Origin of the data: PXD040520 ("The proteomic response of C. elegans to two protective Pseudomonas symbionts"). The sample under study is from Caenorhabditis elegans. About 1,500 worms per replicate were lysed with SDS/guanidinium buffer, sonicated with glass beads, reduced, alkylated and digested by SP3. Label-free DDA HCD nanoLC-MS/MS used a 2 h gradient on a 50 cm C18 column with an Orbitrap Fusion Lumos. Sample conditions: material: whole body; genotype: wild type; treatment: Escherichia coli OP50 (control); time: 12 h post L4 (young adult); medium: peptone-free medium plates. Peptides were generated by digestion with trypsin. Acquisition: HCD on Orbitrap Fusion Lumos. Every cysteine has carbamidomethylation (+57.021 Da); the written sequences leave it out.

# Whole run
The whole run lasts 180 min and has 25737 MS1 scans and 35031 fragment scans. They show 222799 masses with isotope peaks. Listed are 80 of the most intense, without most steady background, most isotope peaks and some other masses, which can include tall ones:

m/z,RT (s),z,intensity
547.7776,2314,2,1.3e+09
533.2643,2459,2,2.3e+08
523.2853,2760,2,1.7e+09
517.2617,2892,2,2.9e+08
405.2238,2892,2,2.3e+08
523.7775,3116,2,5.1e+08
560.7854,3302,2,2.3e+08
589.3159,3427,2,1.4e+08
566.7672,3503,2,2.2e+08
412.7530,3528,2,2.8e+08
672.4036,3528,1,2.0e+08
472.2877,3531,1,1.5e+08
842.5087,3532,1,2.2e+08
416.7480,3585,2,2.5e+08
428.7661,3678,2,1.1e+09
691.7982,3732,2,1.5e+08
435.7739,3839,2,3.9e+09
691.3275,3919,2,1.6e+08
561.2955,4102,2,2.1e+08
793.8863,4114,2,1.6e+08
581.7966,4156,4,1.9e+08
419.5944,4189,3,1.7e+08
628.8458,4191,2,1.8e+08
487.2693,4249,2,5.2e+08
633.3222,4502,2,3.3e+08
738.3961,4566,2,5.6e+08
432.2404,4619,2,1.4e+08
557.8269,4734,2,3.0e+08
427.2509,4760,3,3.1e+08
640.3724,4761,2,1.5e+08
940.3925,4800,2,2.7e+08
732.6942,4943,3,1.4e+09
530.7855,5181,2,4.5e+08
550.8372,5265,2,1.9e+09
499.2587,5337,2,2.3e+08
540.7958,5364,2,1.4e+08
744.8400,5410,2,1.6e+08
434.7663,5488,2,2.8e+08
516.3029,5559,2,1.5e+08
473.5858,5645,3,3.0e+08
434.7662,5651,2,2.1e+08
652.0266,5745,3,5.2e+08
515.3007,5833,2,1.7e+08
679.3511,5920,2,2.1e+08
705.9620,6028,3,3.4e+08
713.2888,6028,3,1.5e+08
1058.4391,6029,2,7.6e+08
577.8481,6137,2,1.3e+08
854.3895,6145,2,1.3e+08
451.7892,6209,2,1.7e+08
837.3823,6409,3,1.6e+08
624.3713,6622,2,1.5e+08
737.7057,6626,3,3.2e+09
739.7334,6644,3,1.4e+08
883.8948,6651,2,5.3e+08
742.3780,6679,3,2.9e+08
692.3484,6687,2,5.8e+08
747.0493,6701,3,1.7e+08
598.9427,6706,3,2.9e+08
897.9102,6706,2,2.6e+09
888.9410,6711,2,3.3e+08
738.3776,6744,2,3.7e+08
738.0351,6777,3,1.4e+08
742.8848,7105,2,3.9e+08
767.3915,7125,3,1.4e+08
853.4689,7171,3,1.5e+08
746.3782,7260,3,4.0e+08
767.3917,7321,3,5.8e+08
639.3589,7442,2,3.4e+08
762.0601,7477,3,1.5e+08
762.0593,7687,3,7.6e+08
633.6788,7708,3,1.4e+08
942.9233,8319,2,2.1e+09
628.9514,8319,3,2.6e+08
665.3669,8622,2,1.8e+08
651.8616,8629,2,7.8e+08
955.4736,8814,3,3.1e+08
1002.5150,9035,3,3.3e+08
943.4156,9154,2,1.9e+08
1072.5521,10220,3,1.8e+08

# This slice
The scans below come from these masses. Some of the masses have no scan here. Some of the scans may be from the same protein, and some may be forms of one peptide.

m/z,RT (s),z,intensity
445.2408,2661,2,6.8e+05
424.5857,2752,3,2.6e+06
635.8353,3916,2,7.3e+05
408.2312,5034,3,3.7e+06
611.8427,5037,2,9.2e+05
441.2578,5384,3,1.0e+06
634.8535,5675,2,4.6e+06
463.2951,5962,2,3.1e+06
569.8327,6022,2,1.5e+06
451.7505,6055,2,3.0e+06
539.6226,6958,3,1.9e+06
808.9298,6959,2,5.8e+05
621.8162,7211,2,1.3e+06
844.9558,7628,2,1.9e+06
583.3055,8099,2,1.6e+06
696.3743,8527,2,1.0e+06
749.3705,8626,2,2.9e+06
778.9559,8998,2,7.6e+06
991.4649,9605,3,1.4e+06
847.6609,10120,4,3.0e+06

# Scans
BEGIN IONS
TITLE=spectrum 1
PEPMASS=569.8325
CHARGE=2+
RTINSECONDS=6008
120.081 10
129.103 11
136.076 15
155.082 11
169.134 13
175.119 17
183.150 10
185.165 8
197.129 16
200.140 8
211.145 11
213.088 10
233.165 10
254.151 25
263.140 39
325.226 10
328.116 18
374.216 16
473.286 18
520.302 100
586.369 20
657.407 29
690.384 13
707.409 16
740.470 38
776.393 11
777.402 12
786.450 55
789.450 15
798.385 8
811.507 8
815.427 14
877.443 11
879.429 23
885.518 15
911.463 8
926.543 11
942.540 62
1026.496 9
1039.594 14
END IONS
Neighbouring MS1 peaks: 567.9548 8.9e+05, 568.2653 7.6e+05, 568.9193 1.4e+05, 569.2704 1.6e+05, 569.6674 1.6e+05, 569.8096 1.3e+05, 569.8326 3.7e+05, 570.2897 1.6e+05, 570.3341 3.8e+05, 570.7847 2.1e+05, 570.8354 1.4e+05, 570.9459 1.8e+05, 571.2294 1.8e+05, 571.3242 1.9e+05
Peptide call: VPGVEALVAGAR (0.99)
From: NAD(P)-binding protein (dhs-12, G5EG13)
Peak labels: 520.302 y11++, 942.540 y10+, 786.450 y8+, 657.407 y7+, 254.151 b3+, 586.369 y6+, 473.286 y5+, 175.119 y1+, 197.129 b2+, 374.216 y4+, 885.518 y9+, 1039.594 y11+, 169.134 a2+, 155.082 int. PG

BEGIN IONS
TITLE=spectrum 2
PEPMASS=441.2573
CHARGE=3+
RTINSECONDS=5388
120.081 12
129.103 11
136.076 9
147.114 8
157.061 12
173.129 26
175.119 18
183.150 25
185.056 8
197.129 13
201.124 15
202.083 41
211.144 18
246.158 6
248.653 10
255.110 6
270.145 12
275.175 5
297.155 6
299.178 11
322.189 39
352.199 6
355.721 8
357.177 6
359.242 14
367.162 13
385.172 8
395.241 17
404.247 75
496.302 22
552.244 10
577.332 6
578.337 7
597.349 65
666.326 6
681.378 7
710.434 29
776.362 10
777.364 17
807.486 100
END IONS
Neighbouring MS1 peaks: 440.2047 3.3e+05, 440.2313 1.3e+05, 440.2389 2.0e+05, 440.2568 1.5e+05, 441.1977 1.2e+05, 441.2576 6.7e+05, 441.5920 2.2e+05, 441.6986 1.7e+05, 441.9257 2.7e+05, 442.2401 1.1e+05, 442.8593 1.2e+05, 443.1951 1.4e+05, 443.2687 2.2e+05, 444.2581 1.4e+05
Peptide call: SNLSIPLTHLAR (0.99)
From: Exoribonuclease phosphorolytic domain-containing protein (exos-4.2, Q9N4P9)
Peak labels: 807.486 y7+, 404.247 y7++, 597.349 y5+, 202.083 b2+, 322.189 int. HLA, 710.434 y6+, 173.129 int. LS-CO, 183.150 int. IP-CO, 496.302 y4+, 211.144 int. IP, 175.119 y1+, 395.241 y7-H2O++, 201.124 int. LS, 359.242 y3+, 299.178 y5++, 248.653 y4++, 185.056 b2-NH3+, 355.721 y6++, 385.172 b4-NH3+, 352.199 int. LTH, 246.158 y2+, 297.155 b3-H2O+

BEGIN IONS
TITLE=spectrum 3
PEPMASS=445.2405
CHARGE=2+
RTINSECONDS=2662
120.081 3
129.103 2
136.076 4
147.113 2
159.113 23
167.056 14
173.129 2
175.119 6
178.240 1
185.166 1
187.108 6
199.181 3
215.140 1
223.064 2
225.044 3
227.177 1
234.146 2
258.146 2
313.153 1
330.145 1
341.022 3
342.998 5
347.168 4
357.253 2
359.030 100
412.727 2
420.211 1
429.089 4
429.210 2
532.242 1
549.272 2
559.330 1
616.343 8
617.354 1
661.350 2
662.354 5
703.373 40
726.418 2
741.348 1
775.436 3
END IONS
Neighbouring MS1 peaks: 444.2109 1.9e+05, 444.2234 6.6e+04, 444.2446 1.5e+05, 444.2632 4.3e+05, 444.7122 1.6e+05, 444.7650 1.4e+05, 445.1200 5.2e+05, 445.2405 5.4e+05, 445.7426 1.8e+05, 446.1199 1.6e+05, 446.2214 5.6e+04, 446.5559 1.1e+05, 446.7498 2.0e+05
Peptide call: SVSGIVGDR (0.99)
From: NAD(P)-binding protein (dhs-12, G5EG13)
Peak labels: 703.373 y7+, 159.113 a2+, 616.343 y6+, 187.108 b2+, 175.119 y1+, 347.168 y3+, 258.146 int. SGI, 429.210 y4-NH3+, 313.153 b4-H2O+, 330.145 y3-NH3+

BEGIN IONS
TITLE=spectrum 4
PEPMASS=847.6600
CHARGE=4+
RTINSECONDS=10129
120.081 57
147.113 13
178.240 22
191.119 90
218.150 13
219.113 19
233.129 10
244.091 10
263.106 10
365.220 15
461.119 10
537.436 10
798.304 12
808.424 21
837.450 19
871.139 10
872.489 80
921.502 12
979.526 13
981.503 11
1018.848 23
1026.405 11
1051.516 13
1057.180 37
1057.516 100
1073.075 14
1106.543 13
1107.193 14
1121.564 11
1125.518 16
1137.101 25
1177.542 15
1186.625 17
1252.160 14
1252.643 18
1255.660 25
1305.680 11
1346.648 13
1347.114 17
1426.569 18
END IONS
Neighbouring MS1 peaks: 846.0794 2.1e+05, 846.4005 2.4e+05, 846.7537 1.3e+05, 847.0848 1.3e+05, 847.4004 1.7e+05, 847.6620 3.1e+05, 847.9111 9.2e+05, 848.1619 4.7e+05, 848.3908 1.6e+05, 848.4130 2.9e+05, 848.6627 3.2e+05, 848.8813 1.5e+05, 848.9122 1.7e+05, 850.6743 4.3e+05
Peptide call: AFDDDDVTHVEGEVDPVRDLEIISNELFAK (0.90)
From: Obg-like ATPase 1 (ola-1, P91917)
Peak labels: 1057.516 y28+++ iso1, 191.119 a2+, 872.489 y15++, 120.081 immonium F, 1057.180 y28+++, 1137.101 y20++, 1018.848 y27+++, 808.424 y7+, 219.113 b2+, 1186.625 y21++, 1177.542 b21++, 365.220 y3+, 218.150 y2+, 147.113 y1+, 979.526 y17++, 921.502 y8+, 1305.680 y23++, 461.119 int. DDDD, 263.106 int. FD

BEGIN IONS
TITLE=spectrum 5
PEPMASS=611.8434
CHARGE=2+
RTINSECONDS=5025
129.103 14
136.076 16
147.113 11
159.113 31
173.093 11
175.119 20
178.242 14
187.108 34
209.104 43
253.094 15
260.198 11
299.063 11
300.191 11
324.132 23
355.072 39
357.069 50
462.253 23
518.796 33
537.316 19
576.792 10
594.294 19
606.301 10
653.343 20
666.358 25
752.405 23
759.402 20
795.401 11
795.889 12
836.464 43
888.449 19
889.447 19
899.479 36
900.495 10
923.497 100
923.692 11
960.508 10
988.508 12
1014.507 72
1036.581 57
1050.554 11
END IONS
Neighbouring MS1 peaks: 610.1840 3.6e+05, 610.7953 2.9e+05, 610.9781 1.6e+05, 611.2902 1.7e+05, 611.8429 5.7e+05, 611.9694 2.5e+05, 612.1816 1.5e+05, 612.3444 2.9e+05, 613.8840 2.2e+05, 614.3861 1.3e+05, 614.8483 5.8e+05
Peptide call: SVISGLESFRK (0.99)
From: Elongation factor Tu, mitochondrial (tufm-1, G5ECM6)
Peak labels: 923.497 y8+, 1036.581 y9+, 836.464 y7+, 187.108 b2+, 518.796 y9++, 159.113 a2+, 666.358 y5+, 462.253 y8++, 537.316 y4+, 129.103 y1-H2O+, 147.113 y1+, 300.191 b3+

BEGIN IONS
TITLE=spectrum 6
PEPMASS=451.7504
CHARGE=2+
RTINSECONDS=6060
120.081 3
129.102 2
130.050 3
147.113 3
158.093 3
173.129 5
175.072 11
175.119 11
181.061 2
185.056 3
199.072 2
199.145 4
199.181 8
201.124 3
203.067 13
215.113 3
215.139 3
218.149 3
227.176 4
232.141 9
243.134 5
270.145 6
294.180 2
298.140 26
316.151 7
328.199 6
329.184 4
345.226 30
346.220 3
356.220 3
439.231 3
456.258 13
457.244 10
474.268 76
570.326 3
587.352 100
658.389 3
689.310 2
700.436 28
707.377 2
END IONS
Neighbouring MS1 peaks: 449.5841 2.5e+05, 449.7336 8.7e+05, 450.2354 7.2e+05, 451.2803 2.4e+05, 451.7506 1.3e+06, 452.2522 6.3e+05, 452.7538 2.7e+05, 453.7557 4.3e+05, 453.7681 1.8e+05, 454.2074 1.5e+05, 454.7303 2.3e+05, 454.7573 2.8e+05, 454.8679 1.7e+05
Peptide call: DSLLELGR (0.99)
From: Branched-chain-amino-acid aminotransferase, cytosolic (bcat-1, P54688)
Peak labels: 587.352 y5+, 474.268 y4+, 345.226 y3+, 700.436 y6+, 298.140 b3-H2O+, 456.258 y4-H2O+, 203.067 b2+, 175.072 a2+, 175.119 y1+, 457.244 y4-NH3+, 232.141 y2+, 199.181 int. LL-CO, 316.151 b3+, 328.199 y3-NH3+, 173.129 int. SL-CO, 243.134 int. LE, 227.176 int. LL, 215.139 int. LE-CO, 158.093 y1-NH3+, 185.056 b2-H2O+, 215.113 y2-NH3+, 356.220 int. LLE, 201.124 int. SL, 570.326 y5-NH3+, 294.180 y5++

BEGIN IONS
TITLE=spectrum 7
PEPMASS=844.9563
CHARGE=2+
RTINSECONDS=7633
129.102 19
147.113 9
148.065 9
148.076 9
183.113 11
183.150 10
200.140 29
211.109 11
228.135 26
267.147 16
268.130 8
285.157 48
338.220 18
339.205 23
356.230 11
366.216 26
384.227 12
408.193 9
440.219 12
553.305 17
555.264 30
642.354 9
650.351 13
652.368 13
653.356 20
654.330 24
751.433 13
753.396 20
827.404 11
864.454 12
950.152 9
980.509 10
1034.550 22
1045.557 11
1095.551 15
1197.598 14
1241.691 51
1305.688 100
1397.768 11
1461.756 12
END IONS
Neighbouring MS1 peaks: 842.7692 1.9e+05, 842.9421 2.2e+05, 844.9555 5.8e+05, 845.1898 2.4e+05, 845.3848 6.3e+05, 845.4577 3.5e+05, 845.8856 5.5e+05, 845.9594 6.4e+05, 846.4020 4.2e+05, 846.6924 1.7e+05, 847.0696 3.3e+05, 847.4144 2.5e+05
Peptide call: QVGVPLDNIVVFM(ox)NK (0.99)
From: Elongation factor Tu, mitochondrial (tufm-1, G5ECM6)
Peak labels: 1305.688 y11+, 1241.691 y11-CH4SO+, 285.157 b3+, 555.264 y4+, 200.140 a2+, 228.135 b2+, 366.216 b4-H2O+, 654.330 y5+, 753.396 y6+, 653.356 y11++, 129.102 y1-H2O+, 267.147 b3-H2O+, 1095.551 y9+, 652.368 int. PLDNIV, 384.227 b4+, 1461.756 y13+, 211.109 b2-NH3+, 356.230 a4+, 980.509 y8+, 147.113 y1+, 408.193 y3+, 268.130 b3-NH3+

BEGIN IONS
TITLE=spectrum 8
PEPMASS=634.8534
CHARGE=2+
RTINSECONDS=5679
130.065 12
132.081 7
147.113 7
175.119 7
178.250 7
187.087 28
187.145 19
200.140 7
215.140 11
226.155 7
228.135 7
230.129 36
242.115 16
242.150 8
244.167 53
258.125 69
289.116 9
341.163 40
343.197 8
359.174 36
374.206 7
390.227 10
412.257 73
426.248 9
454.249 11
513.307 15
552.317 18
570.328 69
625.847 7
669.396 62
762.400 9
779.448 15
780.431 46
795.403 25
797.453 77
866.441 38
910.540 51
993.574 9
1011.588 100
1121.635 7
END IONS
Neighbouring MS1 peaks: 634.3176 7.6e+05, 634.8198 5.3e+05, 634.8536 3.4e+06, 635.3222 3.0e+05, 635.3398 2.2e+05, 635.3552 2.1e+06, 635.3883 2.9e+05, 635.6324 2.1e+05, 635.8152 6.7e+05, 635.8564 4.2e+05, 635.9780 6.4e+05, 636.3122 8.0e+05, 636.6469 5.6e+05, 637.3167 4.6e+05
Peptide call: AWTIQVGTPAPK (0.99)
From: Obg-like ATPase 1 (ola-1, P91917)
Peak labels: 1011.588 y10+, 797.453 y8+, 412.257 y4+, 570.328 y6+, 258.125 b2+, 669.396 y7+, 244.167 y2+, 910.540 y9+, 780.431 y8-NH3+, 341.163 b3-H2O+, 359.174 b3+, 230.129 a2+, 187.145 int. TI-CO, 552.317 y6-H2O+, 779.448 y8-H2O+, 513.307 y5+, 454.249 b4-H2O+, 215.140 int. TI, 390.227 y8-H2O++, 993.574 y10-H2O+, 242.150 int. IQ, 343.197 int. TIQ, 625.847 precursor-H2O++, 226.155 y2-H2O+, 200.140 int. QV-CO, 228.135 int. QV, 147.113 y1+

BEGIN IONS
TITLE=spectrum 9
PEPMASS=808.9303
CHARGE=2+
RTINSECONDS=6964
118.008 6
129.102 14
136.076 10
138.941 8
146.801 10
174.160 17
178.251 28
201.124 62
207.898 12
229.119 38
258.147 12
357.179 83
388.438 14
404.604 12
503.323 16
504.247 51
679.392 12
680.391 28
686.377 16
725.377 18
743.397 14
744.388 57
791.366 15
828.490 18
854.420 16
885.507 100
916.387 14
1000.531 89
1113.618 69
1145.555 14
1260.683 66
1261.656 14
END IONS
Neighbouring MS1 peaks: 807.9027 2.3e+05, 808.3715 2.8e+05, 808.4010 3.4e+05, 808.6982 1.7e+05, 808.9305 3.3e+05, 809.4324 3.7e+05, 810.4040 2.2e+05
Peptide call: DLQFIDGPLDKVEK (0.99)
From: Obg-like ATPase 1 (ola-1, P91917)
Peak labels: 885.507 y8+, 1000.531 y9+, 357.179 b3+, 1113.618 y10+, 1260.683 y11+, 201.124 a2+, 504.247 b4+, 229.119 b2+, 828.490 y7+, 503.323 y4+, 129.102 y1-H2O+, 258.147 y2-H2O+

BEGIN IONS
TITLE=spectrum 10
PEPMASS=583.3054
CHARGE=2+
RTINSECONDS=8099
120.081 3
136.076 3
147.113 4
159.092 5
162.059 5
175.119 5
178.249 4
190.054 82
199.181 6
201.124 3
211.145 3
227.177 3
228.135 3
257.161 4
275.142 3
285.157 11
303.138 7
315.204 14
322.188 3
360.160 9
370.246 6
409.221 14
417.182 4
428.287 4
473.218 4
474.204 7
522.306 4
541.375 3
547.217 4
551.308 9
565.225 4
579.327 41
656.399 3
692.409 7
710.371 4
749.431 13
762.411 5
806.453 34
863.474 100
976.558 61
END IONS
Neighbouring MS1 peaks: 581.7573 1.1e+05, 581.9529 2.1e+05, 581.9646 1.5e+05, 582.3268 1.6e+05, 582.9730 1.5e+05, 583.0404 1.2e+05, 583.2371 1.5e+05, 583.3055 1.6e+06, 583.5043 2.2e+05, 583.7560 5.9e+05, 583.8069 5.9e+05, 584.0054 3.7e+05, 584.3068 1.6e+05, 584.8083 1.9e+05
Peptide call: (ac)-M(ox)IGGGIGISFR (0.99)
From: Galectin (lec-6, Q9N384)
Peak labels: 863.474 y9+, 190.054 b1+, 976.558 y10+, 579.327 y5+, 806.453 y8+, 409.221 y3+, 749.431 y7+, 285.157 int. IGGG, 360.160 b3+, 551.308 precursor-CH4SO++, 692.409 y6+, 303.138 b2+, 474.204 b5+, 175.119 y1+, 162.059 a1+, 417.182 b4+, 522.306 y4+, 201.124 int. IS, 275.142 a2+, 228.135 int. IGG, 120.081 immonium F, 322.188 y2+

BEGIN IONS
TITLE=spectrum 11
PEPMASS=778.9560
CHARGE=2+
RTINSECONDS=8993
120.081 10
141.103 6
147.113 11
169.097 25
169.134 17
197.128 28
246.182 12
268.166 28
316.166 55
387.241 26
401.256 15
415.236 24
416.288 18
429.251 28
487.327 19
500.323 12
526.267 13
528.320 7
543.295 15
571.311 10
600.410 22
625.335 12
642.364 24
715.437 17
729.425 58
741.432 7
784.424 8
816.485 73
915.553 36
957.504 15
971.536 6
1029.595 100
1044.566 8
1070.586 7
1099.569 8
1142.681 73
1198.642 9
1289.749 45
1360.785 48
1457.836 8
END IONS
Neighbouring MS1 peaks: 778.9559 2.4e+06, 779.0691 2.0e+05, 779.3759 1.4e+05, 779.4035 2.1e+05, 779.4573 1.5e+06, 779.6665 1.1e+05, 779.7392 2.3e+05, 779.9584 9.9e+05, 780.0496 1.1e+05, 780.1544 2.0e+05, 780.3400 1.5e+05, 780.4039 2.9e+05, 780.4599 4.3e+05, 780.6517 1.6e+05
Peptide call: VPAFLNVTDIAGLVK (0.99)
From: Obg-like ATPase 1 (ola-1, P91917)
Peak labels: 1029.595 y10+, 816.485 y8+, 1142.681 y11+, 729.425 y14++, 316.166 int. PAF, 1360.785 y13+, 1289.749 y12+, 915.553 y9+, 197.128 b2+, 429.251 int. PAFL, 268.166 b3+, 387.241 a4+, 169.097 int. PA, 642.364 b6+, 415.236 b4+, 600.410 y6+, 487.327 y5+, 416.288 y4+, 169.134 a2+, 715.437 y7+, 957.504 b9+, 543.295 int. PAFLN, 246.182 y2+, 625.335 b6-NH3+, 500.323 a5+, 147.113 y1+, 120.081 immonium F, 1198.642 b12+, 1457.836 y14+, 741.432 b7+, 528.320 b5+, 1070.586 b10+, 141.103 int. PA-CO

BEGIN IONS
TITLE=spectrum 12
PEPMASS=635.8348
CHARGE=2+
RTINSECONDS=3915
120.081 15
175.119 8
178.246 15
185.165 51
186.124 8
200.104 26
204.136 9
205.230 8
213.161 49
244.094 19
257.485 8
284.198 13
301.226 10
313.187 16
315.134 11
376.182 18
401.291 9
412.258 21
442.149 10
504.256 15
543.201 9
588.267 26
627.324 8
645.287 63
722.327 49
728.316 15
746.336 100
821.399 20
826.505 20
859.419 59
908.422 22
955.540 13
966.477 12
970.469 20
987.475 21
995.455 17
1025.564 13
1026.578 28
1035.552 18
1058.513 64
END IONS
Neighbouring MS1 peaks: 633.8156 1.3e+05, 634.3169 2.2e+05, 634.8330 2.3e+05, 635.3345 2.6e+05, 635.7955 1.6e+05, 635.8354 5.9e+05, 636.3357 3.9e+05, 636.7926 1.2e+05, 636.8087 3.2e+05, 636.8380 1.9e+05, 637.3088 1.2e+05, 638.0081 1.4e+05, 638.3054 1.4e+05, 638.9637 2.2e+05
Peptide call: VLAQITGPDGDGK (0.99)
From: Exoribonuclease phosphorolytic domain-containing protein (exos-4.2, Q9N4P9)
Peak labels: 746.336 y8+, 1058.513 y11+, 645.287 y7+, 859.419 y9+, 185.165 a2+, 213.161 b2+, 588.267 y6+, 200.104 int. AQ, 987.475 y10+, 412.258 b4+, 376.182 y4+, 313.187 int. LAQ, 728.316 y8-H2O+, 284.198 b3+, 204.136 y2+, 186.124 y2-H2O+, 627.324 precursor-NH3++

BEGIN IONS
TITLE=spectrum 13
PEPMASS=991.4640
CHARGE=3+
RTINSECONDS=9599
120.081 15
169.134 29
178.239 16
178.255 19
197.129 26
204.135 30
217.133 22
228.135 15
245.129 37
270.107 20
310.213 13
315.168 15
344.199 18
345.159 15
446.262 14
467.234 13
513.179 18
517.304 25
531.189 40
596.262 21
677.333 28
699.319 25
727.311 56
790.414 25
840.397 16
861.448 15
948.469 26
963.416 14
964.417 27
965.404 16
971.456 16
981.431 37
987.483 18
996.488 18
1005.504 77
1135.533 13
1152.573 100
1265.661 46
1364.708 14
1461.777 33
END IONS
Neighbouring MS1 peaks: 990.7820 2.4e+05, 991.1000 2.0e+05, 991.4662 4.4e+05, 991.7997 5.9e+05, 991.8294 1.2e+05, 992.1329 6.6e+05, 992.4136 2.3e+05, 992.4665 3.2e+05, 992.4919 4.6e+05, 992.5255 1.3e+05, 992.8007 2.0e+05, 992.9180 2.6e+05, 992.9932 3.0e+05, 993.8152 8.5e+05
Peptide call: EQLNEFGYPGDTCPVIFGSALCALEGK (0.99)
From: Elongation factor Tu, mitochondrial (tufm-1, G5ECM6)
Peak labels: 1152.573 y11+, 1005.504 y10+, 1265.661 y12+, 531.189 int. PGDTC, 981.431 b8+, 1461.777 y14+, 204.135 y2+, 169.134 int. PV-CO, 677.333 y6+, 964.417 b8-NH3+, 197.129 int. PV, 948.469 y9+, 517.304 y5+, 790.414 y7+, 596.262 b5-H2O+, 270.107 int. PGD, 996.488 y19++, 987.483 y10-H2O+, 120.081 immonium F, 345.159 int. ALC, 315.168 y3-H2O+, 861.448 y8+, 228.135 int. LN, 446.262 y4+, 1364.708 y13+, 963.416 b8-H2O+, 1135.533 y11-NH3+, 310.213 int. PVI

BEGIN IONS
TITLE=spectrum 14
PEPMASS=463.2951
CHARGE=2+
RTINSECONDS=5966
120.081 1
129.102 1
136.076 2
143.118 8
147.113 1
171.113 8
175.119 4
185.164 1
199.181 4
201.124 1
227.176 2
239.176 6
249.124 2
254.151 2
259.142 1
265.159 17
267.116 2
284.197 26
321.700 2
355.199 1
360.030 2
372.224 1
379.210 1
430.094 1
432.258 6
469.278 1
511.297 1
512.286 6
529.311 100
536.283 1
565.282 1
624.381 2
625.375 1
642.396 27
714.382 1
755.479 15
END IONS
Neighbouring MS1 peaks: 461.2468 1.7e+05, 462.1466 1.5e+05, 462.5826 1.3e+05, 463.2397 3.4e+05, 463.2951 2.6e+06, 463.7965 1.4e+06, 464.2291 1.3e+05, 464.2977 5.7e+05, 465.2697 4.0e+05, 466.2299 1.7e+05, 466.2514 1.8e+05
Peptide call: GLILPGVTR (0.99)
From: Branched-chain-amino-acid aminotransferase, cytosolic (bcat-1, P54688)
Peak labels: 529.311 y5+, 642.396 y6+, 284.197 b3+, 265.159 y5++, 755.479 y7+, 171.113 b2+, 143.118 a2+, 512.286 y5-NH3+, 432.258 y4+, 199.181 int. LI-CO, 175.119 y1+, 254.151 int. PGV, 227.176 int. LI, 624.381 y6-H2O+, 321.700 y6++, 625.375 y6-NH3+, 355.199 int. PGVT, 511.297 y5-H2O+, 259.142 y2-NH3+, 201.124 int. VT

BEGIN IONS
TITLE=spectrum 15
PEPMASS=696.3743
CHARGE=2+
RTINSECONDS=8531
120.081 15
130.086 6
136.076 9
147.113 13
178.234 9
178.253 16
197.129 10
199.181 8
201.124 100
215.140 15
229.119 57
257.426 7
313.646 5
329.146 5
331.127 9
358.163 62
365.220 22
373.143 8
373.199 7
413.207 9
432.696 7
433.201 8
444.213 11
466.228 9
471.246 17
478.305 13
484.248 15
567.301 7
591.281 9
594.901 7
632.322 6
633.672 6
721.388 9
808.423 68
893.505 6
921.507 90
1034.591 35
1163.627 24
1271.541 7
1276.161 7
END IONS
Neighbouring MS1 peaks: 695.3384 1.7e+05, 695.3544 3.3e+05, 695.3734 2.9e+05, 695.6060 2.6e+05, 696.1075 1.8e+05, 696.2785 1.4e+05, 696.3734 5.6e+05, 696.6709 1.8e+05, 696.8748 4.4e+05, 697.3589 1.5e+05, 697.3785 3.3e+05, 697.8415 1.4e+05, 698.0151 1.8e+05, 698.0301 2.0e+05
Compared with scan 4, the neutral mass is about 1995.88 Da lighter. Recurring here: scan 4's y1+, y3+, y7+ and y8+.
Peptide call: DLEIISNELFAK (0.99)
From: Obg-like ATPase 1 (ola-1, P91917)
Peak labels: 201.124 a2+, 921.507 y8+, 808.423 y7+, 358.163 b3+, 229.119 b2+, 1034.591 y9+, 1163.627 y10+, 365.220 y3+, 471.246 b4+, 120.081 immonium F, 478.305 y4+, 147.113 y1+, 444.213 int. ISNE, 721.388 y6+, 331.127 int. SNE, 130.086 y1-NH3+

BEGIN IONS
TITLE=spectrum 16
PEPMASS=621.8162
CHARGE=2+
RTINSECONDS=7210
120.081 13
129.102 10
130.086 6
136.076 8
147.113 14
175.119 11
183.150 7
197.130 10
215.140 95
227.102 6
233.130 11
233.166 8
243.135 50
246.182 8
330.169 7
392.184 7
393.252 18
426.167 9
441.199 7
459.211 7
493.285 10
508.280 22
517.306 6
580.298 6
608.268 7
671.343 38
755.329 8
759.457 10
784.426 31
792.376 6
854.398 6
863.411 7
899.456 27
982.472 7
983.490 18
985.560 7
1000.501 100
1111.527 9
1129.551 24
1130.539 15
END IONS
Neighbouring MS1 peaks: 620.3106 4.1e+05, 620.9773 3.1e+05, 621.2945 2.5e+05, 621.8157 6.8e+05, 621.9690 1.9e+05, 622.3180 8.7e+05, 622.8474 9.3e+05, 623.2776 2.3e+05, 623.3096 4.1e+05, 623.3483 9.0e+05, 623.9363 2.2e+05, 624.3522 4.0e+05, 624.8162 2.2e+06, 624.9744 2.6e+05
Peptide call: LETDLYDFVK (0.99)
From: peptidylprolyl isomerase (cyn-15, Q9U1Q3)
Peak labels: 1000.501 y8+, 215.140 a2+, 243.135 b2+, 671.343 y5+, 784.426 y6+, 899.456 y7+, 1129.551 y9+, 508.280 y4+, 393.252 y3+, 147.113 y1+, 120.081 immonium F, 129.102 y1-H2O+, 1111.527 y9-H2O+, 426.167 int. YDF, 136.076 immonium Y, 246.182 y2+, 392.184 int. DLY, 459.211 b4+, 330.169 int. TDL, 441.199 b4-H2O+, 130.086 y1-NH3+

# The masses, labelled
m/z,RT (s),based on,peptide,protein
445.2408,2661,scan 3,SVSGIVGDR,dhs-12
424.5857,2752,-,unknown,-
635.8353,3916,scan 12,VLAQITGPDGDGK,exos-4.2
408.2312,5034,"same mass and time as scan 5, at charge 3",SVISGLESFRK,tufm-1
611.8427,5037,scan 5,SVISGLESFRK,tufm-1
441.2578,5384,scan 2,SNLSIPLTHLAR,exos-4.2
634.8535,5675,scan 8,AWTIQVGTPAPK,ola-1
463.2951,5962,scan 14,GLILPGVTR,bcat-1
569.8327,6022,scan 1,VPGVEALVAGAR,dhs-12
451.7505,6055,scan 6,DSLLELGR,bcat-1
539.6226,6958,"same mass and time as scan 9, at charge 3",DLQFIDGPLDKVEK,ola-1
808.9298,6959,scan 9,DLQFIDGPLDKVEK,ola-1
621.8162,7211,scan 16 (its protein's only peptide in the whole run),LETDLYDFVK,cyn-15 (rests on one peptide)
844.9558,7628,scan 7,QVGVPLDNIVVFM(ox)NK,tufm-1
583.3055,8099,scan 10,(ac)-M(ox)IGGGIGISFR,lec-6
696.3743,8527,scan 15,DLEIISNELFAK,ola-1
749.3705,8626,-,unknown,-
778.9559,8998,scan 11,VPAFLNVTDIAGLVK,ola-1
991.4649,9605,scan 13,EQLNEFGYPGDTCPVIFGSALCALEGK,tufm-1
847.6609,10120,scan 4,AFDDDDVTHVEGEVDPVRDLEIISNELFAK,ola-1

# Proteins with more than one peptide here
- Scans 1 and 3: 2 peptides of NAD(P)-binding protein (dhs-12, G5EG13). These scans cover residues 26-37 and 74-82 of its 255 residues.
- Scans 2 and 12: 2 peptides of Exoribonuclease phosphorolytic domain-containing protein (exos-4.2, Q9N4P9). These scans cover residues 6-17 and 63-75 of its 241 residues.
- Scans 4, 8, 9, 11 and 15: 5 peptides of Obg-like ATPase 1 (ola-1, P91917). These scans cover residues 83-97, 125-168 and 315-326 of its 395 residues.
- Scans 5, 7 and 13: 3 peptides of Elongation factor Tu, mitochondrial (tufm-1, G5ECM6). These scans cover residues 163-177, 196-222 and 299-309 of its 496 residues.
- Scans 6 and 14: 2 peptides of Branched-chain-amino-acid aminotransferase, cytosolic (bcat-1, P54688). These scans cover residues 306-322 of its 415 residues.